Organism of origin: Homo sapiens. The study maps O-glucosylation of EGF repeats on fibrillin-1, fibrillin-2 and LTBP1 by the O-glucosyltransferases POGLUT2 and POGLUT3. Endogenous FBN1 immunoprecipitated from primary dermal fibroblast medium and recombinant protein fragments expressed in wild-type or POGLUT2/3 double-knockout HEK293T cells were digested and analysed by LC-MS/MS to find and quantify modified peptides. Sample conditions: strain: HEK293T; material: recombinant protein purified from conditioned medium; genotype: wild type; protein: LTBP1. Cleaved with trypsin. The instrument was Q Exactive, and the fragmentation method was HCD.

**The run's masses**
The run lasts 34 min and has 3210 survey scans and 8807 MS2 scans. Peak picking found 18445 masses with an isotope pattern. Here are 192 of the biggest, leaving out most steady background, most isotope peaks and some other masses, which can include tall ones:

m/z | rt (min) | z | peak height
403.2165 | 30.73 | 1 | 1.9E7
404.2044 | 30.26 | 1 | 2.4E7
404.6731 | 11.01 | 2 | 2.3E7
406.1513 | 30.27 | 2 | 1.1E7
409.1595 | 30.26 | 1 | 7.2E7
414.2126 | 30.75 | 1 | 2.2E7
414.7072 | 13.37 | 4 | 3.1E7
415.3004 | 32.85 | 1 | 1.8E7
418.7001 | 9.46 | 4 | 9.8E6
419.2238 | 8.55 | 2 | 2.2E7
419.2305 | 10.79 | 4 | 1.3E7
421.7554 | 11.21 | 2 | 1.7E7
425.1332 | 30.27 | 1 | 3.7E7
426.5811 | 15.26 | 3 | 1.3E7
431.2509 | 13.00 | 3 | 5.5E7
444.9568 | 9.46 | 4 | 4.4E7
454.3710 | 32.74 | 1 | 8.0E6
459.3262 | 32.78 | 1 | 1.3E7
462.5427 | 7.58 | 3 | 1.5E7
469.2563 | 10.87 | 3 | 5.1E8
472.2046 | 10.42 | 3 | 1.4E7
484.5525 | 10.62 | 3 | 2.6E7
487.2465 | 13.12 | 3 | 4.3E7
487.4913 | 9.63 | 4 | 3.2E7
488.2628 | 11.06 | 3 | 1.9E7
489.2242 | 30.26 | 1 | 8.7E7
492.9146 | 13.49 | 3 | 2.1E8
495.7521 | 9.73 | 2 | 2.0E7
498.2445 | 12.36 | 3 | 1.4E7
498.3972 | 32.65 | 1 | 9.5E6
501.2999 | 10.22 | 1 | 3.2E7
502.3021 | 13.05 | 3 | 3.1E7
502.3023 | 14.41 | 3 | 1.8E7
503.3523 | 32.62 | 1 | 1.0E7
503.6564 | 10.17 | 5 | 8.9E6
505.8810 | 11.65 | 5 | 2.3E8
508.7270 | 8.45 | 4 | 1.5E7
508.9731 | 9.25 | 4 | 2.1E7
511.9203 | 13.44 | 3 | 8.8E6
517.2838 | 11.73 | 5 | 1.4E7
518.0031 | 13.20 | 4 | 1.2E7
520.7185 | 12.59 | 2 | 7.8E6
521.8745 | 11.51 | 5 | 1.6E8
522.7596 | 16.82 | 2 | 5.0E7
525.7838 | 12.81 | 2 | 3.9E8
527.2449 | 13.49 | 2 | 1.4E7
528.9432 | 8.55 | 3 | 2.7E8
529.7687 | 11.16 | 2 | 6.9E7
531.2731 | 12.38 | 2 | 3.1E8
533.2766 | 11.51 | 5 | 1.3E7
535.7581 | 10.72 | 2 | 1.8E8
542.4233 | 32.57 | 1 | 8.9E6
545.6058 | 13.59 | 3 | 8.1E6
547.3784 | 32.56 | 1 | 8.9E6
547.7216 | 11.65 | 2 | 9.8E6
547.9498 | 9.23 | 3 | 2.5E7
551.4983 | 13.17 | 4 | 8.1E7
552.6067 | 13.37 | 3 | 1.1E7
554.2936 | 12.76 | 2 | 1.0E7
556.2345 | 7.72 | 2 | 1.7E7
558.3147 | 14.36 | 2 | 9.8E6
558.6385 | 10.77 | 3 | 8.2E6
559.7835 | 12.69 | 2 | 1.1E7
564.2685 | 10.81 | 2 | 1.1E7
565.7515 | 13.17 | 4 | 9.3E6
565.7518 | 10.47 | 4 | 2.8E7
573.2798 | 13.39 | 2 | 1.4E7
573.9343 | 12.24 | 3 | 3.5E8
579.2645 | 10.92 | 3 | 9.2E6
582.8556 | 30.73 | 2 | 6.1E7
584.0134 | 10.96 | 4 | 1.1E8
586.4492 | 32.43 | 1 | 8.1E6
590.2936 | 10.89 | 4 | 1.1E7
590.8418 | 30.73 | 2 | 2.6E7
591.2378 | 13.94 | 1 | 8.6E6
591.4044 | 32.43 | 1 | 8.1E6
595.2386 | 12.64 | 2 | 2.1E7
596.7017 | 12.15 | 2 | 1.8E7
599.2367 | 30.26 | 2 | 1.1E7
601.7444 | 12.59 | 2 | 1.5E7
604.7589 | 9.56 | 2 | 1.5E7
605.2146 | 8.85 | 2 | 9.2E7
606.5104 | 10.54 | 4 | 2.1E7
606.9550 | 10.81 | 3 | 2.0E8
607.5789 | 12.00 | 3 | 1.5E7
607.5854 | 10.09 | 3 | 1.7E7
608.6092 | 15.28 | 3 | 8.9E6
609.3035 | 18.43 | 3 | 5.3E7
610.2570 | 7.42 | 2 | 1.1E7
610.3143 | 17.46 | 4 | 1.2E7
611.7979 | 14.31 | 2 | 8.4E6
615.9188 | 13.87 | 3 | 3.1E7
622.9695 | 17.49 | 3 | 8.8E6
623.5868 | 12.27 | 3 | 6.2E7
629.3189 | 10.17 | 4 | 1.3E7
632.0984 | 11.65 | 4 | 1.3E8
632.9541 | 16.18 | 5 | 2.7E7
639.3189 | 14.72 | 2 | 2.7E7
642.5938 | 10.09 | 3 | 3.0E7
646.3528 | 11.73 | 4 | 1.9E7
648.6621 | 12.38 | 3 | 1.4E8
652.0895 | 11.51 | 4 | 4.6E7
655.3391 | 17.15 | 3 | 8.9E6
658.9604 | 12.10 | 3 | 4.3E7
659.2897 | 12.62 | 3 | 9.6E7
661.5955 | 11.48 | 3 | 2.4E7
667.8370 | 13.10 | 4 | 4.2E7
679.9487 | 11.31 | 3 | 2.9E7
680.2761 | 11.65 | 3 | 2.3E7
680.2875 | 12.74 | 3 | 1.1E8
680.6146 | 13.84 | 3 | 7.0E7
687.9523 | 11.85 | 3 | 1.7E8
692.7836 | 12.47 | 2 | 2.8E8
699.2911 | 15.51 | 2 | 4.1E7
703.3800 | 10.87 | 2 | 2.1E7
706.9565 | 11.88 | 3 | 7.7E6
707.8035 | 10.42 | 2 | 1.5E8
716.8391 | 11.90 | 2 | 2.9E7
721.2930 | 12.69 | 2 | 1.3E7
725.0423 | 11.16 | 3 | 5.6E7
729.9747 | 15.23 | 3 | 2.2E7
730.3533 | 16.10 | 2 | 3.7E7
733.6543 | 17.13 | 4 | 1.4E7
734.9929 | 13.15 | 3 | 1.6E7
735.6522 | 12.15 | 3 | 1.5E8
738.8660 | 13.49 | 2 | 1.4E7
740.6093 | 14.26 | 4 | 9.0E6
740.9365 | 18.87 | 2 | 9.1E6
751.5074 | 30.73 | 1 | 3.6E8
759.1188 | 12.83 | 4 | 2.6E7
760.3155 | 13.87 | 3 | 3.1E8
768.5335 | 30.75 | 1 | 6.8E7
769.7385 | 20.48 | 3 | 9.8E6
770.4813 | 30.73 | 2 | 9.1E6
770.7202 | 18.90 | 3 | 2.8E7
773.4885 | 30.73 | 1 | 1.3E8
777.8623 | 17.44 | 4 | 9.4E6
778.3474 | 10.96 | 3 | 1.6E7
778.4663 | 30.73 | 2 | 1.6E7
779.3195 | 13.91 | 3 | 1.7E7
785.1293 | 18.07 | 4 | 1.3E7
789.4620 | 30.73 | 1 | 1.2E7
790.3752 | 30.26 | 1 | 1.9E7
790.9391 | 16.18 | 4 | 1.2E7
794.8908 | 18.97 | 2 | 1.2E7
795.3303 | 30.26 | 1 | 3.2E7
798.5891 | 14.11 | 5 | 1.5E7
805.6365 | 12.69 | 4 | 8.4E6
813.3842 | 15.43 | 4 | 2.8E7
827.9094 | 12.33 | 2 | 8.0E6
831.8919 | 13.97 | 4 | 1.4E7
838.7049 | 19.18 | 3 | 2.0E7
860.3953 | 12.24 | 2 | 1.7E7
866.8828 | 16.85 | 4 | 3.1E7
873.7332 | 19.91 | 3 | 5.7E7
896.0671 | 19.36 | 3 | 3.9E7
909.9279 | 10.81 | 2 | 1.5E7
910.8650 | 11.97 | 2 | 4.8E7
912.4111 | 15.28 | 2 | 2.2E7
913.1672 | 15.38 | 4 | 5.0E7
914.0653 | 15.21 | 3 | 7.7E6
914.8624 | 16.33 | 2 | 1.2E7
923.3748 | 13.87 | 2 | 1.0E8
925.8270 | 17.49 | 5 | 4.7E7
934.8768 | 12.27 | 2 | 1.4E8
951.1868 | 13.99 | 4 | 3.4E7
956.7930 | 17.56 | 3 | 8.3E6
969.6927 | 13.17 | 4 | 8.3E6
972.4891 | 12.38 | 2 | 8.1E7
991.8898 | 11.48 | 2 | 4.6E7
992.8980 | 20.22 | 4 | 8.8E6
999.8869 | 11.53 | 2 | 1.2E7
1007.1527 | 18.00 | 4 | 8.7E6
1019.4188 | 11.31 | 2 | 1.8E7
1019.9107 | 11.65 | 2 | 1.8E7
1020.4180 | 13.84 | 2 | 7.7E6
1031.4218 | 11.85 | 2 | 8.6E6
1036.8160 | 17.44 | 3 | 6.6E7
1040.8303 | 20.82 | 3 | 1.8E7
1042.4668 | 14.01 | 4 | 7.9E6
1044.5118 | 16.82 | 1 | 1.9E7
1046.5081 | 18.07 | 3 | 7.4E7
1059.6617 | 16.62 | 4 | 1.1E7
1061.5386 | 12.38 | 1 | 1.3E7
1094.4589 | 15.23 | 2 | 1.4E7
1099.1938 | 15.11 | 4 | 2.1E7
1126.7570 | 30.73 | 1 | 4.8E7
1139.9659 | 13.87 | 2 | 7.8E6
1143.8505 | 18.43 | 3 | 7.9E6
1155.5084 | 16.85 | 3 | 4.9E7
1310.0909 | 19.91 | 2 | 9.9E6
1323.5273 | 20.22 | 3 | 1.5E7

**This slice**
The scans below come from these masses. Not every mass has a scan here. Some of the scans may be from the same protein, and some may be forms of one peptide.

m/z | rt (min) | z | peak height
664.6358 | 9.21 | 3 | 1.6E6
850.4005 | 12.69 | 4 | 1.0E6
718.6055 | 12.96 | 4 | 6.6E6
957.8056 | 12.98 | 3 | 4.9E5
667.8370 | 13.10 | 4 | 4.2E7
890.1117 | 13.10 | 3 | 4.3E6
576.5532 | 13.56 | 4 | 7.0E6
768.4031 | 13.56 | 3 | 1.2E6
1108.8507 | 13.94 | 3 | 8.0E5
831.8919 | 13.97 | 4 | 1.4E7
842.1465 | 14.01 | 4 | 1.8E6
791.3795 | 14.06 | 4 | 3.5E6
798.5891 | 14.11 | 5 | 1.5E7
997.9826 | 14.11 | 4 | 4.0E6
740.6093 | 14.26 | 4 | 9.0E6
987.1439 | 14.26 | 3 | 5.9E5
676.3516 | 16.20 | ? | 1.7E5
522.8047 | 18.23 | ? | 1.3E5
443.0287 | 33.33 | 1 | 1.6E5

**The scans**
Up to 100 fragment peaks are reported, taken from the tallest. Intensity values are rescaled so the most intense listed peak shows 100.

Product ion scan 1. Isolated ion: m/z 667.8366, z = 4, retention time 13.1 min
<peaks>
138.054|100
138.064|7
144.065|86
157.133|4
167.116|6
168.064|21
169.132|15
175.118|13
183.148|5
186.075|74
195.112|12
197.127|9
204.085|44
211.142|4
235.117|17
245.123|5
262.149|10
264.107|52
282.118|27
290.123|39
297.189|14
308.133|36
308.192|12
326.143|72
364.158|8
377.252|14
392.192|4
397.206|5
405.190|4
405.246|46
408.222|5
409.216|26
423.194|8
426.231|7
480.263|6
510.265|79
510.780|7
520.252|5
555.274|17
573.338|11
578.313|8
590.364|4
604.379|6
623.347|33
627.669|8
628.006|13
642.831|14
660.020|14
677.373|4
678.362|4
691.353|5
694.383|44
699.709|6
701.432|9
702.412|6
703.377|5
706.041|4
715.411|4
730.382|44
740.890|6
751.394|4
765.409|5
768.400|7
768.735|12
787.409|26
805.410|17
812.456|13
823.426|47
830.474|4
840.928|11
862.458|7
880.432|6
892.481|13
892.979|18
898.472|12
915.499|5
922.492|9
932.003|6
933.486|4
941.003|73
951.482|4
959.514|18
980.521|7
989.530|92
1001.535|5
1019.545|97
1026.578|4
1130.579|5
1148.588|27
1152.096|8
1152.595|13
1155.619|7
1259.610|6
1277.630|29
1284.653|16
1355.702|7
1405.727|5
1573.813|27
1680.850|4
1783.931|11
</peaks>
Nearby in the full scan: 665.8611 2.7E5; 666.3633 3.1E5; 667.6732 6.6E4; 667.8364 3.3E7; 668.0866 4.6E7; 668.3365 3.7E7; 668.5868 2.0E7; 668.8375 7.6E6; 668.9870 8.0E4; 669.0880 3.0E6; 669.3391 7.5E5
Fragment ions: y1 = 175.12, y2 = 262.15, y3 = 409.22, y4 = 510.27, y5 = 623.35, y6 = 694.38, y7 = 823.43, y8 = 922.49, y9 = 1019.55, y10 = 1148.59, y11 = 1277.63, y12 = 1405.73, y14 = 1573.81, y14++ = 787.41, y16 = 1783.93, y16++ = 892.48, y17++ = 941.00, y17+++ = 627.67, y18++ = 989.53, y18+++ = 660.02, b3 = 326.14, b4 = 423.19, b5 = 520.25, b7 = 730.38, b9 = 898.47, b10 = 1026.58, b11 = 1155.62, b11++ = 578.31, b12 = 1284.65, b12++ = 642.83, b13++ = 691.35, b14++ = 740.89, b15++ = 805.41, b16 = 1680.85, b16++ = 840.93, y2-NH3 = 245.12, y3-NH3 = 392.19, y9-H2O = 1001.54, y10-H2O = 1130.58, y11-H2O = 1259.61, y17-H2O++ = 932.00, y18-H2O++ = 980.52, b3-H2O = 308.13, b4-H2O = 405.19, HexNAc fragment oxonium = 138.05, HexNAc fragment oxonium = 144.07, HexNAc-2H2O oxonium = 168.06, HexNAc-H2O oxonium = 186.08, HexNAc oxonium = 204.09, Y0+++ = 768.40, Y0++ = 1152.10, PP-CO internal = 167.12, PV-CO internal = 169.13, PL-CO internal = 183.15, PP internal = 195.11, PV internal = 197.13, PL internal = 211.14, HP internal = 235.12, PAK internal = 297.19, PPL internal = 308.19, PVEA internal = 397.21, PPPL internal = 405.25, PAKE internal = 426.23, PAKEE internal = 555.27, PPPLPA internal = 573.34, PPLPAK internal = 604.38, y17+++ M+1 = 628.01, Y0+++ M+1 = 768.74, y16++ M+1 = 892.98, Y0++ M+1 = 1152.60
Assignment: STHPPPLPAKEEPVEALTFSR + O-linked sugar of composition HexNAc1Hex1 (+365.132 Da) (site open) - 90%
Protein: Latent-transforming growth factor beta-binding protein 1 (LTBP1, Q14766)

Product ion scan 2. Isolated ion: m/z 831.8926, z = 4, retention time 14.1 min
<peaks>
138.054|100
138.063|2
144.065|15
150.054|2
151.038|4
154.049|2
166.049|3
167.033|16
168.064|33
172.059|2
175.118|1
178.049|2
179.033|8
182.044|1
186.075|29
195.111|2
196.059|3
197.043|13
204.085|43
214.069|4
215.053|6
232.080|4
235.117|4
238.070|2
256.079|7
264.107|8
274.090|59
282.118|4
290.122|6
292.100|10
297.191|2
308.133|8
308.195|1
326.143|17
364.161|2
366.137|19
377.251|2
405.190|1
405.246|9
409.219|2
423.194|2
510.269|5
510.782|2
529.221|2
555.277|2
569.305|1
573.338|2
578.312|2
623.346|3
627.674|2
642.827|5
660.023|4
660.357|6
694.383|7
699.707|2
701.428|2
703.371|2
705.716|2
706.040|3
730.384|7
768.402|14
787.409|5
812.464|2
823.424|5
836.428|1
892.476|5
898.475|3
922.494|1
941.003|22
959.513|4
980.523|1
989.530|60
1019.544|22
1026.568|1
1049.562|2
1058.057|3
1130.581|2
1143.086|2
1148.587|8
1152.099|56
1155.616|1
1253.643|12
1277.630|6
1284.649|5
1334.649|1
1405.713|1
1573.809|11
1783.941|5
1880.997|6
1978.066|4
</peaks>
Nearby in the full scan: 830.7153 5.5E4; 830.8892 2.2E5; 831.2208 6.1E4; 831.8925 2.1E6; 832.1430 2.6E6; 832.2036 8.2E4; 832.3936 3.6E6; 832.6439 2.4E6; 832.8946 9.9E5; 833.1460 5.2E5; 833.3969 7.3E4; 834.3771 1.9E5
Fragment ions: y1 = 175.12, y3 = 409.22, y4 = 510.27, y5 = 623.35, y6 = 694.38, y7 = 823.42, y8 = 922.49, y9 = 1019.54, y10 = 1148.59, y11 = 1277.63, y12 = 1405.71, y12++ = 703.37, y14 = 1573.81, y14++ = 787.41, y16 = 1783.94, y16++ = 892.48, y17 = 1881.00, y17++ = 941.00, y17+++ = 627.67, y18 = 1978.07, y18++ = 989.53, y18+++ = 660.02, y19++ = 1058.06, b3 = 326.14, b4 = 423.19, b7 = 730.38, b9 = 898.48, b10 = 1026.57, b11 = 1155.62, b11++ = 578.31, b12 = 1284.65, b12++ = 642.83, y10-H2O = 1130.58, y18-H2O++ = 980.52, b3-H2O = 308.13, b4-H2O = 405.19, b11-H2O++ = 569.31, HexNAc fragment oxonium = 138.05, HexNAc fragment oxonium = 144.07, HexNAc-2H2O oxonium = 168.06, HexNAc-H2O oxonium = 186.08, HexNAc oxonium = 204.09, NeuAc-H2O oxonium = 274.09, NeuAc oxonium = 292.10, HexHexNAc oxonium = 366.14, Y0+++ = 768.40, Y0++ = 1152.10, Y1++ = 1253.64, PP internal = 195.11, HP internal = 235.12, PAK internal = 297.19, PPL internal = 308.20, PPPL internal = 405.25, PAKEE internal = 555.28, PPPLPA internal = 573.34, y18+++ M+1 = 660.36
Assignment: STHPPPLPAKEEPVEALTFSR with O-linked sugar of composition HexNAc2Hex2NeuAc1 (+1021.360 Da) (unlocalised) - 90%
Protein: Latent-transforming growth factor beta-binding protein 1 (LTBP1, Q14766)

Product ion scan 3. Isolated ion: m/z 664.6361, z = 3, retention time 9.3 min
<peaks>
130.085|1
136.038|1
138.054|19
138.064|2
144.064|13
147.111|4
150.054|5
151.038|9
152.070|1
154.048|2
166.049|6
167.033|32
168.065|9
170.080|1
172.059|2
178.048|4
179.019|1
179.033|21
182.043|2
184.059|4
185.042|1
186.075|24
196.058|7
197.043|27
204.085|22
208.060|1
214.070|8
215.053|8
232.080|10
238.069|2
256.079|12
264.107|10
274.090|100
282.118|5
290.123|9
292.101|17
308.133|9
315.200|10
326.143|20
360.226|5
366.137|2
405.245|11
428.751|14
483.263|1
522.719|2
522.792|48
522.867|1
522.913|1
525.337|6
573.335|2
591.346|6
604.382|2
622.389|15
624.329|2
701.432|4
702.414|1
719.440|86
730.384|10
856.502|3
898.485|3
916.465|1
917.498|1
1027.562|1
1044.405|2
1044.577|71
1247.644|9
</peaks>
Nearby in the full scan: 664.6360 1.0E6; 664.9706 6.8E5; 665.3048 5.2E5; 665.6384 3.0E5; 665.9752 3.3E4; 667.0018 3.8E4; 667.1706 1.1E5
Fragment ions: y1 = 147.11, y3 = 315.20, y5 = 525.34, y6 = 622.39, y7 = 719.44, y7++ = 360.23, y8 = 856.50, y8++ = 428.75, b3 = 326.14, b7 = 730.38, y1-NH3 = 130.09, y7-NH3 = 702.41, b3-H2O = 308.13, HexNAc fragment oxonium = 138.05, HexNAc fragment oxonium = 144.06, HexNAc-2H2O oxonium = 168.07, HexNAc-H2O oxonium = 186.08, HexNAc oxonium = 204.09, NeuAc-H2O oxonium = 274.09, NeuAc oxonium = 292.10, HexHexNAc oxonium = 366.14, Y0++ = 522.79, Y1++ = 624.33, Y0 = 1044.58, Y1 = 1247.64, PPPL internal = 405.25, PPPLPA internal = 573.34
Assignment: STHPPPLPAK plus O-linked sugar of composition HexNAc1Hex1NeuAc2 (+947.323 Da), site not determined - 90%
Protein: Latent-transforming growth factor beta-binding protein 1 (LTBP1, Q14766)

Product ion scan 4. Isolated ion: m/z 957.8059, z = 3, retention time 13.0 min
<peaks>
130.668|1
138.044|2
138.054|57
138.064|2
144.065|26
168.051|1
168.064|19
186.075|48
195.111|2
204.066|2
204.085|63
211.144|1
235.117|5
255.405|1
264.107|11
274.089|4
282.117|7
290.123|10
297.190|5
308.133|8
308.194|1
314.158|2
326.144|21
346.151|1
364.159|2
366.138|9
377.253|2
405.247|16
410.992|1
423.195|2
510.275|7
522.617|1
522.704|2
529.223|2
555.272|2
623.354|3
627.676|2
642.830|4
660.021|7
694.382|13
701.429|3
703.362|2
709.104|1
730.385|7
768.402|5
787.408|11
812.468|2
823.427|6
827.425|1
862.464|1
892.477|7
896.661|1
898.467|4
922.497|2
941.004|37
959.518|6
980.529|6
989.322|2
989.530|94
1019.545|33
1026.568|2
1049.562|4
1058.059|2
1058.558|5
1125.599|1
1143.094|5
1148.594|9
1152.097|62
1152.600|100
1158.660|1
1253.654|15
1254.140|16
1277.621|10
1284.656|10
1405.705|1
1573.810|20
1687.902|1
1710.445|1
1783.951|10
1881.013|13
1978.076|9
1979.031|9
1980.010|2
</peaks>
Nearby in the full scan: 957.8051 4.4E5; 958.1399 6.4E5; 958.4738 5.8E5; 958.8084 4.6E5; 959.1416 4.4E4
Fragment ions: y5 = 623.35, y6 = 694.38, y7 = 823.43, y8 = 922.50, y9 = 1019.55, y10 = 1148.59, y11 = 1277.62, y12 = 1405.71, y12++ = 703.36, y14 = 1573.81, y14++ = 787.41, y16 = 1783.95, y16++ = 892.48, y17 = 1881.01, y17++ = 941.00, y18 = 1978.08, y18++ = 989.53, y18+++ = 660.02, y19++ = 1058.06, b3 = 326.14, b4 = 423.20, b7 = 730.39, b8 = 827.43, b9 = 898.47, b10 = 1026.57, b12 = 1284.66, b12++ = 642.83, y18-H2O++ = 980.53, y19-NH3++ = 1049.56, b3-H2O = 308.13, HexNAc fragment oxonium = 138.05, HexNAc fragment oxonium = 144.07, HexNAc-2H2O oxonium = 168.06, HexNAc-H2O oxonium = 186.08, HexNAc oxonium = 204.09, HexHexNAc oxonium = 366.14, Y0+++ = 768.40, Y0++ = 1152.10, Y1++ = 1253.65, PP internal = 195.11, PL internal = 211.14, HP internal = 235.12, PAK internal = 297.19, PPL internal = 308.19, PPPL internal = 405.25, PAKEE internal = 555.27, y19++ M+1 = 1058.56, Y0++ M+1 = 1152.60
Assignment: STHPPPLPAKEEPVEALTFSR with O-linked sugar of composition HexNAc2Hex1 (+568.212 Da); the site is not settled - 90%
Protein: Latent-transforming growth factor beta-binding protein 1 (LTBP1, Q14766)

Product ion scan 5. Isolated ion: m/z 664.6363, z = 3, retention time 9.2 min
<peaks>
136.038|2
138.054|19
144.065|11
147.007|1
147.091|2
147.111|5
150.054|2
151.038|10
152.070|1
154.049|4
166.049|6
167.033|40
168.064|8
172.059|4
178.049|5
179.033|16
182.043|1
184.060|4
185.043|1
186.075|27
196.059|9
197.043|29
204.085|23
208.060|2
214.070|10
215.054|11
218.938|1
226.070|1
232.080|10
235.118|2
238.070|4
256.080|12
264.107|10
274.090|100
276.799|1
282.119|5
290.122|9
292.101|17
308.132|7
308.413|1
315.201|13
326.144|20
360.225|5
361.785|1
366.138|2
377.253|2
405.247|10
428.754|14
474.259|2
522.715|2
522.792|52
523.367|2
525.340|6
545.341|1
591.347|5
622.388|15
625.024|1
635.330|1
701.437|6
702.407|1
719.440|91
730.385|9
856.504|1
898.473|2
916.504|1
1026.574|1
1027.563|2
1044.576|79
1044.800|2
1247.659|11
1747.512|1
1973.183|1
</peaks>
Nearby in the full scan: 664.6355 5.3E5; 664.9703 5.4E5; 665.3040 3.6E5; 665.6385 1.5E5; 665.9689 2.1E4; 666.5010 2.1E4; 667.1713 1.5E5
Fragment ions: y1 = 147.11, y3 = 315.20, y5 = 525.34, y6 = 622.39, y7 = 719.44, y7++ = 360.23, y8 = 856.50, y8++ = 428.75, b3 = 326.14, b7 = 730.39, b9 = 898.47, y7-NH3 = 702.41, b3-H2O = 308.13, HexNAc fragment oxonium = 138.05, HexNAc fragment oxonium = 144.07, HexNAc-2H2O oxonium = 168.06, HexNAc-H2O oxonium = 186.08, HexNAc oxonium = 204.09, NeuAc-H2O oxonium = 274.09, NeuAc oxonium = 292.10, HexHexNAc oxonium = 366.14, Y0++ = 522.79, Y0 = 1044.58, Y1 = 1247.66, HP internal = 235.12, PPPL internal = 405.25
Assignment: STHPPPLPAK and O-linked sugar of composition HexNAc1Hex1NeuAc2 (+947.323 Da), position not fixed by the fragments - 90%
Protein: Latent-transforming growth factor beta-binding protein 1 (LTBP1, Q14766)

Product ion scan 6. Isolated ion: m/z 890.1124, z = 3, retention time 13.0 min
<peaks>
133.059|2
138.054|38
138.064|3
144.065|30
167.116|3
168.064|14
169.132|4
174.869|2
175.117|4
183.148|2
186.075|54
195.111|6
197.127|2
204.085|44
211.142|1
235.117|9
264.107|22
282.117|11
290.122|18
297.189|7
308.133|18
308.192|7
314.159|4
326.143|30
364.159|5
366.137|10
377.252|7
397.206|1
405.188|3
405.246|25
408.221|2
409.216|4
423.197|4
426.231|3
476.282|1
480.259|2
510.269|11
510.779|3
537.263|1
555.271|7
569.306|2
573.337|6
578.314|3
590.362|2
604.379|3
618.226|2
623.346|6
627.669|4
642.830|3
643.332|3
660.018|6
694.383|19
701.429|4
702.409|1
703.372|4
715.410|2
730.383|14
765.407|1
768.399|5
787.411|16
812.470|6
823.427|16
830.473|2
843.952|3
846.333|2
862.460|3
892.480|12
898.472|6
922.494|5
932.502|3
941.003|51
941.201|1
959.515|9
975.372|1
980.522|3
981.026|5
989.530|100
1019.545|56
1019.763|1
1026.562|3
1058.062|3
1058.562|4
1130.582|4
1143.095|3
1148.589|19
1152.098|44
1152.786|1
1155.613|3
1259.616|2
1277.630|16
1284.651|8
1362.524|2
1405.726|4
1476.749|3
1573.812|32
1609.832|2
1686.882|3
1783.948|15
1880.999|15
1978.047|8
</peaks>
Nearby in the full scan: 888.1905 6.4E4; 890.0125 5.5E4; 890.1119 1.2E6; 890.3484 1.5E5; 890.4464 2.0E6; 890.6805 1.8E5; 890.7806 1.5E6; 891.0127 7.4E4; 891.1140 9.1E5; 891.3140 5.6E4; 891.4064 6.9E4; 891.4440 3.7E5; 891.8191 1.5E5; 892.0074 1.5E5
Fragment ions: y1 = 175.12, y3 = 409.22, y4 = 510.27, y5 = 623.35, y6 = 694.38, y7 = 823.43, y8 = 922.49, y9 = 1019.55, y10 = 1148.59, y11 = 1277.63, y12 = 1405.73, y12++ = 703.37, y13 = 1476.75, y14 = 1573.81, y14++ = 787.41, y15 = 1686.88, y15++ = 843.95, y16 = 1783.95, y16++ = 892.48, y17 = 1881.00, y17++ = 941.00, y18 = 1978.05, y18++ = 989.53, y18+++ = 660.02, y19++ = 1058.06, b3 = 326.14, b4 = 423.20, b7 = 730.38, b9 = 898.47, b10 = 1026.56, b11 = 1155.61, b11++ = 578.31, b12 = 1284.65, b12++ = 642.83, y10-H2O = 1130.58, y11-H2O = 1259.62, y18-H2O++ = 980.52, y18-NH3++ = 981.03, b3-H2O = 308.13, b4-H2O = 405.19, b11-H2O++ = 569.31, HexNAc fragment oxonium = 138.05, HexNAc fragment oxonium = 144.07, HexNAc-2H2O oxonium = 168.06, HexNAc-H2O oxonium = 186.08, HexNAc oxonium = 204.09, HexHexNAc oxonium = 366.14, Y0+++ = 768.40, Y0++ = 1152.10, PP-CO internal = 167.12, PV-CO internal = 169.13, PL-CO internal = 183.15, PP internal = 195.11, PV internal = 197.13, PL internal = 211.14, HP internal = 235.12, PAK internal = 297.19, PVEA internal = 397.21, PPPL internal = 405.25, PAKE internal = 426.23, PPLPA internal = 476.28, PAKEE internal = 555.27, PPPLPA internal = 573.34, PPLPAK internal = 604.38, b12++ M+1 = 643.33, y19++ M+1 = 1058.56
Assignment: STHPPPLPAKEEPVEALTFSR with O-linked sugar of composition HexNAc1Hex1 (+365.132 Da) (unlocalised) - 90%
Protein: Latent-transforming growth factor beta-binding protein 1 (LTBP1, Q14766)

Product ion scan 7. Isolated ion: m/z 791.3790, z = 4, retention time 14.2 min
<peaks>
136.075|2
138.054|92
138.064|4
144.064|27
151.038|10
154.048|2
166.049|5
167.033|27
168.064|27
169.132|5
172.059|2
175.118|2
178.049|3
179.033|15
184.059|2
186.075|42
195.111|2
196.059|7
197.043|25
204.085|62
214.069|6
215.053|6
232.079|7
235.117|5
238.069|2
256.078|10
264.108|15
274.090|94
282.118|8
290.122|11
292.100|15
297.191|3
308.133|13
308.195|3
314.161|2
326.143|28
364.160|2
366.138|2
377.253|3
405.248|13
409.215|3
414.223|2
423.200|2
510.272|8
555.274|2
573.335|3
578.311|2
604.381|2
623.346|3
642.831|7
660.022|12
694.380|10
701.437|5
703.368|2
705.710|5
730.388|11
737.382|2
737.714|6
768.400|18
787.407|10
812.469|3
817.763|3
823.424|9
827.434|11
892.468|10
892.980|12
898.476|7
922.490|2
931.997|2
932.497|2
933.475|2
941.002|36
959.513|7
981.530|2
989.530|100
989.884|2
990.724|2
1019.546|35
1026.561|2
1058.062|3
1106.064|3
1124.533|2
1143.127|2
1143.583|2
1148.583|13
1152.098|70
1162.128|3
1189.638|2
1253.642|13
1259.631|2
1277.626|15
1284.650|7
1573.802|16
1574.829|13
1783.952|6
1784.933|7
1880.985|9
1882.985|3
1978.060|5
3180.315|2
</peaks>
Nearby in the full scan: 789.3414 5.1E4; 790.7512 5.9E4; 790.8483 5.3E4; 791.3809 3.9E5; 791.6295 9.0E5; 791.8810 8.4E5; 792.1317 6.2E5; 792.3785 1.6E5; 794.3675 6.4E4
Fragment ions: y1 = 175.12, y3 = 409.22, y4 = 510.27, y5 = 623.35, y6 = 694.38, y7 = 823.42, y8 = 922.49, y9 = 1019.55, y10 = 1148.58, y11 = 1277.63, y12++ = 703.37, y14 = 1573.80, y14++ = 787.41, y16 = 1783.95, y16++ = 892.47, y17 = 1880.99, y17++ = 941.00, y18 = 1978.06, y18++ = 989.53, y18+++ = 660.02, y19++ = 1058.06, y19+++ = 705.71, b3 = 326.14, b4 = 423.20, b7 = 730.39, b8 = 827.43, b8++ = 414.22, b9 = 898.48, b10 = 1026.56, b11++ = 578.31, b12 = 1284.65, b12++ = 642.83, y11-H2O = 1259.63, y17-H2O++ = 932.00, y17-NH3++ = 932.50, b3-H2O = 308.13, HexNAc fragment oxonium = 138.05, HexNAc fragment oxonium = 144.06, HexNAc-2H2O oxonium = 168.06, HexNAc-H2O oxonium = 186.08, HexNAc oxonium = 204.09, NeuAc-H2O oxonium = 274.09, NeuAc oxonium = 292.10, HexHexNAc oxonium = 366.14, Y0+++ = 768.40, Y0++ = 1152.10, Y1++ = 1253.64, PP internal = 195.11, HP internal = 235.12, PAK internal = 297.19, PPL internal = 308.20, PPPL internal = 405.25, PAKEE internal = 555.27, PPPLPA internal = 573.34, PPLPAK internal = 604.38
Assignment: STHPPPLPAKEEPVEALTFSR with O-linked sugar of composition HexNAc2Hex1NeuAc1 (+859.307 Da) (unlocalised) - 90%
Protein: Latent-transforming growth factor beta-binding protein 1 (LTBP1, Q14766)

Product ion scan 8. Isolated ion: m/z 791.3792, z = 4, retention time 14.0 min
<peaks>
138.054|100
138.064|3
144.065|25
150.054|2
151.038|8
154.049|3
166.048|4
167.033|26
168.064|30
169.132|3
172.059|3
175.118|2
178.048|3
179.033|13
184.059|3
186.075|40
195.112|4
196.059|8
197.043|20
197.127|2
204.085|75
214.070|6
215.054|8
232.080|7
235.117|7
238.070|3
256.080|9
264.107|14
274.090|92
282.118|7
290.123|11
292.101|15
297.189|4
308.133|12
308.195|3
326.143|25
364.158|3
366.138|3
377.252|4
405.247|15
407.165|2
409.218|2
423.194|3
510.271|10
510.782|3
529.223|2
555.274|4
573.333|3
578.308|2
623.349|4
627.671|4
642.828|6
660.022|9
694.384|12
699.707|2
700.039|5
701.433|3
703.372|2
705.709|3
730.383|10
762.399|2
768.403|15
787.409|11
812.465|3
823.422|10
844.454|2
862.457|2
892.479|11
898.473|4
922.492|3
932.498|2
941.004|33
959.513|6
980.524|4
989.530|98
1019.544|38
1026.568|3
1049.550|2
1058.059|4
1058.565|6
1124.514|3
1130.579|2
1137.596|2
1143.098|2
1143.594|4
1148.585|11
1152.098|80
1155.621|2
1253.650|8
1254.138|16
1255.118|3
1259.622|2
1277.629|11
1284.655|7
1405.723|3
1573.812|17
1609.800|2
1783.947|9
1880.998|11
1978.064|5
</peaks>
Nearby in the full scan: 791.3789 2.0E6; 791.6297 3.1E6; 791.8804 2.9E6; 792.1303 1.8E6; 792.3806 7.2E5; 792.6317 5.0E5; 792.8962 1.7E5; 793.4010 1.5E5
Fragment ions: y1 = 175.12, y3 = 409.22, y5 = 623.35, y6 = 694.38, y7 = 823.42, y8 = 922.49, y9 = 1019.54, y10 = 1148.59, y11 = 1277.63, y12 = 1405.72, y12++ = 703.37, y14 = 1573.81, y14++ = 787.41, y16 = 1783.95, y16++ = 892.48, y17 = 1881.00, y17++ = 941.00, y17+++ = 627.67, y18 = 1978.06, y18++ = 989.53, y18+++ = 660.02, y19++ = 1058.06, y19+++ = 705.71, b3 = 326.14, b4 = 423.19, b7 = 730.38, b9 = 898.47, b10 = 1026.57, b11++ = 578.31, b12 = 1284.66, b12++ = 642.83, b15 = 1609.80, y10-H2O = 1130.58, y11-H2O = 1259.62, y17-NH3++ = 932.50, y18-H2O++ = 980.52, y19-NH3++ = 1049.55, b3-H2O = 308.13, b11-H2O = 1137.60, HexNAc fragment oxonium = 138.05, HexNAc fragment oxonium = 144.07, HexNAc-2H2O oxonium = 168.06, HexNAc-H2O oxonium = 186.08, HexNAc oxonium = 204.09, NeuAc-H2O oxonium = 274.09, NeuAc oxonium = 292.10, HexHexNAc oxonium = 366.14, Y0+++ = 768.40, Y0++ = 1152.10, PV-CO internal = 169.13, PP internal = 195.11, PV internal = 197.13, HP internal = 235.12, PAK internal = 297.19, PPL internal = 308.20, PPPL internal = 405.25, PAKEE internal = 555.27, PPPLPA internal = 573.33, y19++ M+1 = 1058.57
Assignment: STHPPPLPAKEEPVEALTFSR with O-linked sugar of composition HexNAc2Hex1NeuAc1 (+859.307 Da) (unlocalised) - 90%
Protein: Latent-transforming growth factor beta-binding protein 1 (LTBP1, Q14766)

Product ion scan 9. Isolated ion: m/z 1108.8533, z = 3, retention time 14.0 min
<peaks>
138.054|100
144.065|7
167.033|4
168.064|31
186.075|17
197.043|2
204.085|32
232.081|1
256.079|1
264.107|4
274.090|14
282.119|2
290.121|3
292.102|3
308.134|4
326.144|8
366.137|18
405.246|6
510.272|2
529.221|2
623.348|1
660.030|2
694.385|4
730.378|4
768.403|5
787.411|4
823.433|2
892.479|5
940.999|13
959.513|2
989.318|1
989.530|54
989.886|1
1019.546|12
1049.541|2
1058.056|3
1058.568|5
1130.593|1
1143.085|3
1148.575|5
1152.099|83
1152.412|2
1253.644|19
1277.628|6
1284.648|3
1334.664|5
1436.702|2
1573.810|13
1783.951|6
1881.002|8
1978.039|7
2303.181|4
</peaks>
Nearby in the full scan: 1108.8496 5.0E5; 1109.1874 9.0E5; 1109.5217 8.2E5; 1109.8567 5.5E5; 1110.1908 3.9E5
Fragment ions: y5 = 623.35, y6 = 694.39, y7 = 823.43, y9 = 1019.55, y11 = 1277.63, y14 = 1573.81, y14++ = 787.41, y16 = 1783.95, y16++ = 892.48, y17 = 1881.00, y17++ = 941.00, y18 = 1978.04, y18++ = 989.53, y19++ = 1058.06, b3 = 326.14, b7 = 730.38, b12 = 1284.65, y19-NH3++ = 1049.54, b3-H2O = 308.13, HexNAc fragment oxonium = 138.05, HexNAc fragment oxonium = 144.07, HexNAc-2H2O oxonium = 168.06, HexNAc-H2O oxonium = 186.08, HexNAc oxonium = 204.09, NeuAc-H2O oxonium = 274.09, NeuAc oxonium = 292.10, HexHexNAc oxonium = 366.14, Y0+++ = 768.40, Y0++ = 1152.10, Y1++ = 1253.64, Y0 = 2303.18, PPPL internal = 405.25
Assignment: STHPPPLPAKEEPVEALTFSR with O-linked sugar of composition HexNAc2Hex2NeuAc1 (+1021.360 Da); the site is not settled - 90%
Protein: Latent-transforming growth factor beta-binding protein 1 (LTBP1, Q14766)

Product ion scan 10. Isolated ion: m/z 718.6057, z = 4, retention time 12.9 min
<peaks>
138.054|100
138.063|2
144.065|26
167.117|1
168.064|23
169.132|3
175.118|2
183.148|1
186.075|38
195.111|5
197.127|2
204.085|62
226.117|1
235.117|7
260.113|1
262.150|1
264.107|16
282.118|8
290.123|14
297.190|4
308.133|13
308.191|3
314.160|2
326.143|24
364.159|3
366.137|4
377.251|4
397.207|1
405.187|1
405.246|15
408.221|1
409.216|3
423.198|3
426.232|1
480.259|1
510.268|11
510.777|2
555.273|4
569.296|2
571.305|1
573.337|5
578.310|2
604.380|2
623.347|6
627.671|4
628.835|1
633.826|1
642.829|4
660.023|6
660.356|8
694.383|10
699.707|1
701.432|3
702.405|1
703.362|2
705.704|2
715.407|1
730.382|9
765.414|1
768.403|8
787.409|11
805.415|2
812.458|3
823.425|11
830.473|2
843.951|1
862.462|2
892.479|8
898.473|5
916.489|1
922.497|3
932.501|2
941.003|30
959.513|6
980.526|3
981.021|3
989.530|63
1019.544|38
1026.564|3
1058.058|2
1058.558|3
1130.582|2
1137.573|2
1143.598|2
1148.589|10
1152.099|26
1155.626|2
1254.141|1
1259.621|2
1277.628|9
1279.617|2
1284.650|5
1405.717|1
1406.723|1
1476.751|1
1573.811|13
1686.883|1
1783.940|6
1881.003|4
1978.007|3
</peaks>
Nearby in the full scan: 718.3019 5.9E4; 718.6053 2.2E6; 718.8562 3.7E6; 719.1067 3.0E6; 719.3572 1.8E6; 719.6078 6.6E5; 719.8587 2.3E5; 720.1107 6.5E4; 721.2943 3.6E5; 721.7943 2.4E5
Fragment ions: y1 = 175.12, y2 = 262.15, y3 = 409.22, y4 = 510.27, y5 = 623.35, y6 = 694.38, y7 = 823.43, y8 = 922.50, y9 = 1019.54, y10 = 1148.59, y11 = 1277.63, y12 = 1405.72, y12++ = 703.36, y13 = 1476.75, y14 = 1573.81, y14++ = 787.41, y15 = 1686.88, y15++ = 843.95, y16 = 1783.94, y16++ = 892.48, y17 = 1881.00, y17++ = 941.00, y17+++ = 627.67, y18++ = 989.53, y18+++ = 660.02, y19++ = 1058.06, y19+++ = 705.70, b3 = 326.14, b4 = 423.20, b7 = 730.38, b9 = 898.47, b10 = 1026.56, b11++ = 578.31, b12 = 1284.65, b12++ = 642.83, b15++ = 805.42, y10-H2O = 1130.58, y11-H2O = 1259.62, y18-H2O++ = 980.53, y18-NH3++ = 981.02, b3-H2O = 308.13, b4-H2O = 405.19, b11-H2O++ = 569.30, b12-H2O++ = 633.83, HexNAc fragment oxonium = 138.05, HexNAc fragment oxonium = 144.07, HexNAc-2H2O oxonium = 168.06, HexNAc-H2O oxonium = 186.08, HexNAc oxonium = 204.09, HexHexNAc oxonium = 366.14, Y0+++ = 768.40, Y0++ = 1152.10, PP-CO internal = 167.12, PV-CO internal = 169.13, PP internal = 195.11, PV internal = 197.13, HP internal = 235.12, PAK internal = 297.19, PVEA internal = 397.21, PPPL internal = 405.25, PAKE internal = 426.23, PAKEE internal = 555.27, PPPLPA internal = 573.34, PPLPAK internal = 604.38, y18+++ M+1 = 660.36, y19++ M+1 = 1058.56, y12 M+1 = 1406.72
Assignment: STHPPPLPAKEEPVEALTFSR plus O-linked sugar of composition HexNAc2Hex1 (+568.212 Da), site not determined - 90%
Protein: Latent-transforming growth factor beta-binding protein 1 (LTBP1, Q14766)

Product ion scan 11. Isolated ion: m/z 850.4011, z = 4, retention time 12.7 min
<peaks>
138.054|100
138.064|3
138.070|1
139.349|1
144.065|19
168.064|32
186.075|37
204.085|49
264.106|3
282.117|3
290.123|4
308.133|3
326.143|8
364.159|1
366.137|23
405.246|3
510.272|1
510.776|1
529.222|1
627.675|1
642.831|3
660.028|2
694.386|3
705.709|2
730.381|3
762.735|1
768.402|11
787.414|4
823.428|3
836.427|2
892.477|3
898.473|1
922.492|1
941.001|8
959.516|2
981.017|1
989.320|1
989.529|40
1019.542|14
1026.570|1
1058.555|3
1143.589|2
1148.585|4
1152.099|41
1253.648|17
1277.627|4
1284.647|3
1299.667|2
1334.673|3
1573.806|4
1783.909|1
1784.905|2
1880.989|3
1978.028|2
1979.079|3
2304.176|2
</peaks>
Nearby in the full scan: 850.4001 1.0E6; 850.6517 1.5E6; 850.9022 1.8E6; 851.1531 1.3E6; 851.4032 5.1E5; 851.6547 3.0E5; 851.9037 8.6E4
Fragment ions: y4 = 510.27, y6 = 694.39, y7 = 823.43, y8 = 922.49, y9 = 1019.54, y10 = 1148.59, y11 = 1277.63, y14 = 1573.81, y14++ = 787.41, y16++ = 892.48, y17 = 1880.99, y17++ = 941.00, y17+++ = 627.68, y18 = 1978.03, y18++ = 989.53, y18+++ = 660.03, y19+++ = 705.71, b3 = 326.14, b7 = 730.38, b9 = 898.47, b10 = 1026.57, b12 = 1284.65, b12++ = 642.83, y18-NH3++ = 981.02, b3-H2O = 308.13, HexNAc fragment oxonium = 138.05, HexNAc fragment oxonium = 144.07, HexNAc-2H2O oxonium = 168.06, HexNAc-H2O oxonium = 186.08, HexNAc oxonium = 204.09, HexHexNAc oxonium = 366.14, Y0+++ = 768.40, Y0++ = 1152.10, Y1++ = 1253.65, PPPL internal = 405.25
Assignment: STHPPPLPAKEEPVEALTFSR, carrying O-linked sugar of composition HexNAc3Hex3 (+1095.397 Da) at an undetermined site - 90%
Protein: Latent-transforming growth factor beta-binding protein 1 (LTBP1, Q14766)

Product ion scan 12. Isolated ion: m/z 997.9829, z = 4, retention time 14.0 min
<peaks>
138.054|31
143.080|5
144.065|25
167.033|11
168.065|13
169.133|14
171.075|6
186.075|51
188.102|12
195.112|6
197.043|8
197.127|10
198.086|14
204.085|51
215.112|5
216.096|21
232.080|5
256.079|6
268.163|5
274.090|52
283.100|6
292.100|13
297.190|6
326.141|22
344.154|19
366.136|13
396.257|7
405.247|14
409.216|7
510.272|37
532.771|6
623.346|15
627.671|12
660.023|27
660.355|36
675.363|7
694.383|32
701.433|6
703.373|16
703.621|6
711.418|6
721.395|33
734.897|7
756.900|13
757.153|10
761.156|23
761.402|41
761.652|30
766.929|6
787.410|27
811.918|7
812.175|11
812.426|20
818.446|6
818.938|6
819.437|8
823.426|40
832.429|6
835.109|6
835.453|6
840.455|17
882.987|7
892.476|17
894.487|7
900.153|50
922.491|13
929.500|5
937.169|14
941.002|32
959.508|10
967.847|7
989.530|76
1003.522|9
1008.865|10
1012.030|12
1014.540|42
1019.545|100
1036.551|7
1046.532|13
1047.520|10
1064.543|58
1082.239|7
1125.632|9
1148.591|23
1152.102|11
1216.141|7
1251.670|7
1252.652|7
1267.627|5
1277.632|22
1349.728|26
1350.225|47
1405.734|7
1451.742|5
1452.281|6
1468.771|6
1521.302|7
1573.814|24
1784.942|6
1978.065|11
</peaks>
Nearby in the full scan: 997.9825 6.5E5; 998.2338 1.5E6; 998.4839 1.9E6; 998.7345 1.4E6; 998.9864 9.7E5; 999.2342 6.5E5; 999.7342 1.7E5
Fragment ions: y3 = 409.22, y5 = 623.35, y6 = 694.38, y7 = 823.43, y8 = 922.49, y9 = 1019.55, y10 = 1148.59, y11 = 1277.63, y12 = 1405.73, y12++ = 703.37, y14 = 1573.81, y14++ = 787.41, y16++ = 892.48, y17++ = 941.00, y17+++ = 627.67, y18 = 1978.07, y18++ = 989.53, y18+++ = 660.02, y21++ = 1152.10, y22++ = 1216.14, y23++ = 1251.67, y25++ = 1349.73, y25+++ = 900.15, y25++++ = 675.36, b2 = 216.10, b3 = 344.15, b10 = 1064.54, b10++ = 532.77, b14 = 1468.77, b14++ = 734.90, b16++ = 818.94, b17++ = 882.99, b19++ = 1012.03, b2-H2O = 198.09, b3-H2O = 326.14, b7-H2O = 721.40, b10-H2O = 1046.53, b10-NH3 = 1047.52, b14-NH3 = 1451.74, b19-NH3++ = 1003.52, a2 = 188.10, a10 = 1036.55, HexNAc fragment oxonium = 138.05, HexNAc fragment oxonium = 144.07, HexNAc-2H2O oxonium = 168.07, HexNAc-H2O oxonium = 186.08, HexNAc oxonium = 204.09, NeuAc-H2O oxonium = 274.09, NeuAc oxonium = 292.10, HexHexNAc oxonium = 366.14, Y0++++ = 761.16, Y1++++ = 811.92, Y0+++ = 1014.54, Y1+++ = 1082.24, Y0++ = 1521.30, PV-CO internal = 169.13, PP internal = 195.11, PV internal = 197.13, PVA internal = 268.16, PAK internal = 297.19, PVAK internal = 396.26, PPPL internal = 405.25, y18+++ M+1 = 660.36, Y0++++ M+1 = 761.40, Y0++++ M+2 = 761.65, Y1++++ M+1 = 812.18, Y1++++ M+2 = 812.43, b16++ M+1 = 819.44, y25++ M+1 = 1350.23
Assignment: NTQPVAKSTHPPPLPAKEEPVEALTFSR, carrying O-linked sugar of composition HexNAc1Hex1NeuAc2 (+947.323 Da) at an undetermined site - 90%
Protein: Latent-transforming growth factor beta-binding protein 1 (LTBP1, Q14766)

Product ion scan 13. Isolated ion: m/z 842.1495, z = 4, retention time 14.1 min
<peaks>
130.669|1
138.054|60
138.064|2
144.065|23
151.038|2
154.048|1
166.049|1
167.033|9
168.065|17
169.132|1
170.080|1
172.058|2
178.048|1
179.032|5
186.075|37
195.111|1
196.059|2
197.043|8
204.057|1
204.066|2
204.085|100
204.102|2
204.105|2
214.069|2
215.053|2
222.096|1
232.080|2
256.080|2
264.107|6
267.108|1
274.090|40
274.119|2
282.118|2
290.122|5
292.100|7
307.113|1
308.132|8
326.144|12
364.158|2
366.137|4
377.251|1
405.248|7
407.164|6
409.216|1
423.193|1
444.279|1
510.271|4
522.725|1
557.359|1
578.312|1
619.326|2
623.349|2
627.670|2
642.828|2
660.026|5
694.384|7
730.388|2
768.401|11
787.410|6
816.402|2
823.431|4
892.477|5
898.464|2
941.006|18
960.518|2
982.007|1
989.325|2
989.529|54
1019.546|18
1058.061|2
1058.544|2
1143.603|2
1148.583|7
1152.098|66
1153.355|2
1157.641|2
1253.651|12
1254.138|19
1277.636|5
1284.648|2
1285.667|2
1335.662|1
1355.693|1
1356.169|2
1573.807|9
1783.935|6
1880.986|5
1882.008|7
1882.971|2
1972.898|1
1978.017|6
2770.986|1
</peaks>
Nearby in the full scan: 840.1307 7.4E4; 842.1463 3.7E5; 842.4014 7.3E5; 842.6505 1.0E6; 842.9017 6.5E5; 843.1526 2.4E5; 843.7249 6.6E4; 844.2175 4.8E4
Fragment ions: y3 = 409.22, y4 = 510.27, y5 = 623.35, y6 = 694.38, y7 = 823.43, y9 = 1019.55, y10 = 1148.58, y11 = 1277.64, y14 = 1573.81, y14++ = 787.41, y16 = 1783.94, y16++ = 892.48, y17 = 1880.99, y17++ = 941.01, y17+++ = 627.67, y18++ = 989.53, y18+++ = 660.03, y19++ = 1058.06, b3 = 326.14, b4 = 423.19, b7 = 730.39, b9 = 898.46, b11++ = 578.31, b12 = 1284.65, b12++ = 642.83, b3-H2O = 308.13, HexNAc fragment oxonium = 138.05, HexNAc fragment oxonium = 144.07, HexNAc-2H2O oxonium = 168.07, HexNAc-H2O oxonium = 186.08, HexNAc oxonium = 204.09, NeuAc-H2O oxonium = 274.09, NeuAc oxonium = 292.10, HexHexNAc oxonium = 366.14, Y0+++ = 768.40, Y0++ = 1152.10, Y1++ = 1253.65, PP internal = 195.11, PPPL internal = 405.25
Assignment: STHPPPLPAKEEPVEALTFSR with O-linked sugar of composition HexNAc3Hex1NeuAc1 (+1062.386 Da); the site is not settled - 90%
Protein: Latent-transforming growth factor beta-binding protein 1 (LTBP1, Q14766)

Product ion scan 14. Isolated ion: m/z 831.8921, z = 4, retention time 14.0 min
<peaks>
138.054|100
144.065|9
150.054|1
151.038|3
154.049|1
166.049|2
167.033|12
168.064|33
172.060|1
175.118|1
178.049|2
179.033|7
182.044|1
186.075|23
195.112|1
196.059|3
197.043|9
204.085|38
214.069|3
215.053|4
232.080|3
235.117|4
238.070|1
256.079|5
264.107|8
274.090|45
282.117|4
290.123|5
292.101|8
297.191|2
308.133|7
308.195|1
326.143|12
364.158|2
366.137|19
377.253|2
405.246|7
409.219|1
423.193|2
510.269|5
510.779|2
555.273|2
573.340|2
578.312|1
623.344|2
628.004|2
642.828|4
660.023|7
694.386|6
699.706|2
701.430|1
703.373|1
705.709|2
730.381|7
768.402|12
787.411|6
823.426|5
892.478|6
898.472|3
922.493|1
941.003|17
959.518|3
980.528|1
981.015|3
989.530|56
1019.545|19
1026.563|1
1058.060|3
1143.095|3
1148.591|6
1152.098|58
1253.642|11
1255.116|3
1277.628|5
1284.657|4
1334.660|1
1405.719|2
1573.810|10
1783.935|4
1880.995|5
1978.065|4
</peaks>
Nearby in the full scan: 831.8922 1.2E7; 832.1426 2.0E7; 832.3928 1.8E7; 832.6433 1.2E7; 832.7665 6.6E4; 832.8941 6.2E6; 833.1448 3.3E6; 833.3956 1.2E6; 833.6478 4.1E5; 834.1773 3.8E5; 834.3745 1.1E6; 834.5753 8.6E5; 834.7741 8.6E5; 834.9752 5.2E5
Fragment ions: y1 = 175.12, y3 = 409.22, y4 = 510.27, y5 = 623.34, y6 = 694.39, y7 = 823.43, y8 = 922.49, y9 = 1019.55, y10 = 1148.59, y11 = 1277.63, y12 = 1405.72, y12++ = 703.37, y14 = 1573.81, y14++ = 787.41, y16 = 1783.94, y16++ = 892.48, y17 = 1881.00, y17++ = 941.00, y18 = 1978.07, y18++ = 989.53, y18+++ = 660.02, y19++ = 1058.06, y19+++ = 705.71, b3 = 326.14, b4 = 423.19, b7 = 730.38, b9 = 898.47, b10 = 1026.56, b11++ = 578.31, b12 = 1284.66, b12++ = 642.83, y18-H2O++ = 980.53, y18-NH3++ = 981.02, b3-H2O = 308.13, HexNAc fragment oxonium = 138.05, HexNAc fragment oxonium = 144.07, HexNAc-2H2O oxonium = 168.06, HexNAc-H2O oxonium = 186.08, HexNAc oxonium = 204.09, NeuAc-H2O oxonium = 274.09, NeuAc oxonium = 292.10, HexHexNAc oxonium = 366.14, Y0+++ = 768.40, Y0++ = 1152.10, Y1++ = 1253.64, PP internal = 195.11, HP internal = 235.12, PAK internal = 297.19, PPL internal = 308.20, PPPL internal = 405.25, PAKEE internal = 555.27, PPPLPA internal = 573.34
Assignment: STHPPPLPAKEEPVEALTFSR and O-linked sugar of composition HexNAc2Hex2NeuAc1 (+1021.360 Da), position not fixed by the fragments - 90%
Protein: Latent-transforming growth factor beta-binding protein 1 (LTBP1, Q14766)

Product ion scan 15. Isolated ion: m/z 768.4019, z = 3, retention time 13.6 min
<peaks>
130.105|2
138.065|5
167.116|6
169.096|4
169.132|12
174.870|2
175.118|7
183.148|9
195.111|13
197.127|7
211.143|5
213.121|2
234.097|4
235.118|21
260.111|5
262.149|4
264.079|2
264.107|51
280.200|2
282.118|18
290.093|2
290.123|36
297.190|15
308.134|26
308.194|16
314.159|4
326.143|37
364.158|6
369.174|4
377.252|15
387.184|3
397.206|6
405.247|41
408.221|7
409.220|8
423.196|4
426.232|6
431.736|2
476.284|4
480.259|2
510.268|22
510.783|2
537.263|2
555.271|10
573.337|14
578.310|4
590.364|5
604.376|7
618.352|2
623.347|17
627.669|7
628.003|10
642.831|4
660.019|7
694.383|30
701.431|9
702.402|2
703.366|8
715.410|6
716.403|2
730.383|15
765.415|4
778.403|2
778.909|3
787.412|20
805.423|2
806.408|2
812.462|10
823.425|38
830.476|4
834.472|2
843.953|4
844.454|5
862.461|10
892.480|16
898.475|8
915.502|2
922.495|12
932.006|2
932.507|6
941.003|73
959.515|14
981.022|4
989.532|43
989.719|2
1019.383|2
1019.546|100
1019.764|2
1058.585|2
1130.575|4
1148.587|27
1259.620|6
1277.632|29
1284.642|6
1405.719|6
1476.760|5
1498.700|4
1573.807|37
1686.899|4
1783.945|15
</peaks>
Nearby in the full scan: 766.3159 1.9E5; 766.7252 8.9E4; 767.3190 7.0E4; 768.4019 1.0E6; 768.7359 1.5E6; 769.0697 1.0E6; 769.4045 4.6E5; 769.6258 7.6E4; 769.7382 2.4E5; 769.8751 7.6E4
Fragment ions: y1 = 175.12, y2 = 262.15, y3 = 409.22, y4 = 510.27, y5 = 623.35, y6 = 694.38, y7 = 823.43, y8 = 922.50, y9 = 1019.55, y10 = 1148.59, y11 = 1277.63, y12 = 1405.72, y12++ = 703.37, y13 = 1476.76, y14 = 1573.81, y14++ = 787.41, y15 = 1686.90, y15++ = 843.95, y16 = 1783.95, y16++ = 892.48, y17++ = 941.00, y18++ = 989.53, y18+++ = 660.02, b3 = 326.14, b4 = 423.20, b7 = 730.38, b9 = 898.48, b11++ = 578.31, b12 = 1284.64, b12++ = 642.83, y7-NH3 = 806.41, y10-H2O = 1130.58, y11-H2O = 1259.62, y14-H2O++ = 778.40, y17-H2O++ = 932.01, y18-NH3++ = 981.02, b3-H2O = 308.13, PP-CO internal = 167.12, PA internal = 169.10, PV-CO internal = 169.13, PL-CO internal = 183.15, PP internal = 195.11, PV internal = 197.13, PL internal = 211.14, HP internal = 235.12, PAK internal = 297.19, PPL internal = 308.19, KEE-H2O internal = 369.17, KEE internal = 387.18, PVEA internal = 397.21, PPPL internal = 405.25, PAKE internal = 426.23, PPLPA internal = 476.28, PAKEE internal = 555.27, PPPLPA internal = 573.34, PPLPAK internal = 604.38, y15++ M+1 = 844.45
Assignment: STHPPPLPAKEEPVEALTFSR - 99%
Protein: Latent-transforming growth factor beta-binding protein 1 (LTBP1, Q14766)

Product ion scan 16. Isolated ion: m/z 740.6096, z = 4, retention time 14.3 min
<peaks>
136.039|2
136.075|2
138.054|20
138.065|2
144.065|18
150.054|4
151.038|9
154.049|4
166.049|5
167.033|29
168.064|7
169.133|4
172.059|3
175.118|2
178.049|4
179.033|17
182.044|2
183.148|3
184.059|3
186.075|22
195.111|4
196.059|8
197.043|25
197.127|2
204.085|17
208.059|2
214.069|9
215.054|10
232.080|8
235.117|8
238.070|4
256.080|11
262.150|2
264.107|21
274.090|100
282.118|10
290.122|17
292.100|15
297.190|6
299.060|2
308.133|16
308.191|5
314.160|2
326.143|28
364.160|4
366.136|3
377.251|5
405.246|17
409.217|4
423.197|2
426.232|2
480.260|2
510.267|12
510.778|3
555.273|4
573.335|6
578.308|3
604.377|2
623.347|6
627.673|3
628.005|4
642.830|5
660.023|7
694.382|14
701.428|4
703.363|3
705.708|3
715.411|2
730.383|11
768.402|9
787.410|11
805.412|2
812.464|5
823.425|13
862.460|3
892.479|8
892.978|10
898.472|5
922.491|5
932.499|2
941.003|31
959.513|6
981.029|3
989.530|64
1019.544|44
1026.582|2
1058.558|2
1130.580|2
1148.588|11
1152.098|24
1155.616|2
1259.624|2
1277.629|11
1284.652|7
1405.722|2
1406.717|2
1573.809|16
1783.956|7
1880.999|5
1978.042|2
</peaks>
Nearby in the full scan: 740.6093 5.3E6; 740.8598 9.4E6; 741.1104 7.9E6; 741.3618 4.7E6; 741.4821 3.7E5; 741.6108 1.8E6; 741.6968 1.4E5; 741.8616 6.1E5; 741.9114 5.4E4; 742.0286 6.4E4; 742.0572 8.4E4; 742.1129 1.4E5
Fragment ions: y1 = 175.12, y2 = 262.15, y3 = 409.22, y4 = 510.27, y5 = 623.35, y6 = 694.38, y7 = 823.43, y8 = 922.49, y9 = 1019.54, y10 = 1148.59, y11 = 1277.63, y12 = 1405.72, y12++ = 703.36, y14 = 1573.81, y14++ = 787.41, y16 = 1783.96, y16++ = 892.48, y17 = 1881.00, y17++ = 941.00, y17+++ = 627.67, y18 = 1978.04, y18++ = 989.53, y18+++ = 660.02, y19+++ = 705.71, b3 = 326.14, b4 = 423.20, b7 = 730.38, b9 = 898.47, b11 = 1155.62, b11++ = 578.31, b12 = 1284.65, b12++ = 642.83, b15++ = 805.41, y10-H2O = 1130.58, y11-H2O = 1259.62, b3-H2O = 308.13, HexNAc fragment oxonium = 138.05, HexNAc fragment oxonium = 144.07, HexNAc-2H2O oxonium = 168.06, HexNAc-H2O oxonium = 186.08, HexNAc oxonium = 204.09, NeuAc-H2O oxonium = 274.09, NeuAc oxonium = 292.10, HexHexNAc oxonium = 366.14, Y0+++ = 768.40, Y0++ = 1152.10, PV-CO internal = 169.13, PP internal = 195.11, PV internal = 197.13, HP internal = 235.12, PAK internal = 297.19, PPPL internal = 405.25, PAKE internal = 426.23, PAKEE internal = 555.27, PPPLPA internal = 573.34, PPLPAK internal = 604.38, y17+++ M+1 = 628.01, y16++ M+1 = 892.98, y12 M+1 = 1406.72
Assignment: STHPPPLPAKEEPVEALTFSR with O-linked sugar of composition HexNAc1Hex1NeuAc1 (+656.228 Da); the site is not settled - 90%
Protein: Latent-transforming growth factor beta-binding protein 1 (LTBP1, Q14766)

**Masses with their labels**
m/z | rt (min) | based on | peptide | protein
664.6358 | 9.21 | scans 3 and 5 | STHPPPLPAK, carrying O-linked sugar of composition HexNAc1Hex1NeuAc2 (+947.323 Da) at an undetermined site | LTBP1
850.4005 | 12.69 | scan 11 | STHPPPLPAKEEPVEALTFSR + O-linked sugar of composition HexNAc3Hex3 (+1095.397 Da) (site open) | LTBP1
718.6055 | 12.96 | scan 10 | STHPPPLPAKEEPVEALTFSR with O-linked sugar of composition HexNAc2Hex1 (+568.212 Da) (unlocalised) | LTBP1
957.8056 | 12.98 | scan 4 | STHPPPLPAKEEPVEALTFSR plus O-linked sugar of composition HexNAc2Hex1 (+568.212 Da), site not determined | LTBP1
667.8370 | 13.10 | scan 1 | STHPPPLPAKEEPVEALTFSR, carrying O-linked sugar of composition HexNAc1Hex1 (+365.132 Da) at an undetermined site | LTBP1
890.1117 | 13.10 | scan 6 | STHPPPLPAKEEPVEALTFSR + O-linked sugar of composition HexNAc1Hex1 (+365.132 Da) (site open) | LTBP1
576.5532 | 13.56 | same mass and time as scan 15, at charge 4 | STHPPPLPAKEEPVEALTFSR | LTBP1
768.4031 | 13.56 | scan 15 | STHPPPLPAKEEPVEALTFSR | LTBP1
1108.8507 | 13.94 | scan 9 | STHPPPLPAKEEPVEALTFSR + O-linked sugar of composition HexNAc2Hex2NeuAc1 (+1021.360 Da) (site open) | LTBP1
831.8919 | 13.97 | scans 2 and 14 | STHPPPLPAKEEPVEALTFSR plus O-linked sugar of composition HexNAc2Hex2NeuAc1 (+1021.360 Da), site not determined | LTBP1
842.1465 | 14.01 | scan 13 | STHPPPLPAKEEPVEALTFSR and O-linked sugar of composition HexNAc3Hex1NeuAc1 (+1062.386 Da), position not fixed by the fragments | LTBP1
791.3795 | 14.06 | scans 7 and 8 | STHPPPLPAKEEPVEALTFSR plus O-linked sugar of composition HexNAc2Hex1NeuAc1 (+859.307 Da), site not determined | LTBP1
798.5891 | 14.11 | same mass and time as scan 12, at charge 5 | NTQPVAKSTHPPPLPAKEEPVEALTFSR + O-linked sugar of composition HexNAc1Hex1NeuAc2 (+947.323 Da) (site open) | LTBP1
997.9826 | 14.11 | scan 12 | NTQPVAKSTHPPPLPAKEEPVEALTFSR plus O-linked sugar of composition HexNAc1Hex1NeuAc2 (+947.323 Da), site not determined | LTBP1
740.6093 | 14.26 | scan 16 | STHPPPLPAKEEPVEALTFSR, carrying O-linked sugar of composition HexNAc1Hex1NeuAc1 (+656.228 Da) at an undetermined site | LTBP1
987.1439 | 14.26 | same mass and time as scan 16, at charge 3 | STHPPPLPAKEEPVEALTFSR with O-linked sugar of composition HexNAc1Hex1NeuAc1 (+656.228 Da) (unlocalised) | LTBP1
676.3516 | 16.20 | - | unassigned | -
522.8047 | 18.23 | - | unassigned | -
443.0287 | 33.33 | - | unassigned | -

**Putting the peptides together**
- Scans 1, 2, 3, 4, 5, 6, 7, 8, 9, 10, 11, 12, 13, 14, 15 and 16: 3 peptides of Latent-transforming growth factor beta-binding protein 1 (LTBP1, Q14766). These scans cover residues 761-788 of its 1721 residues.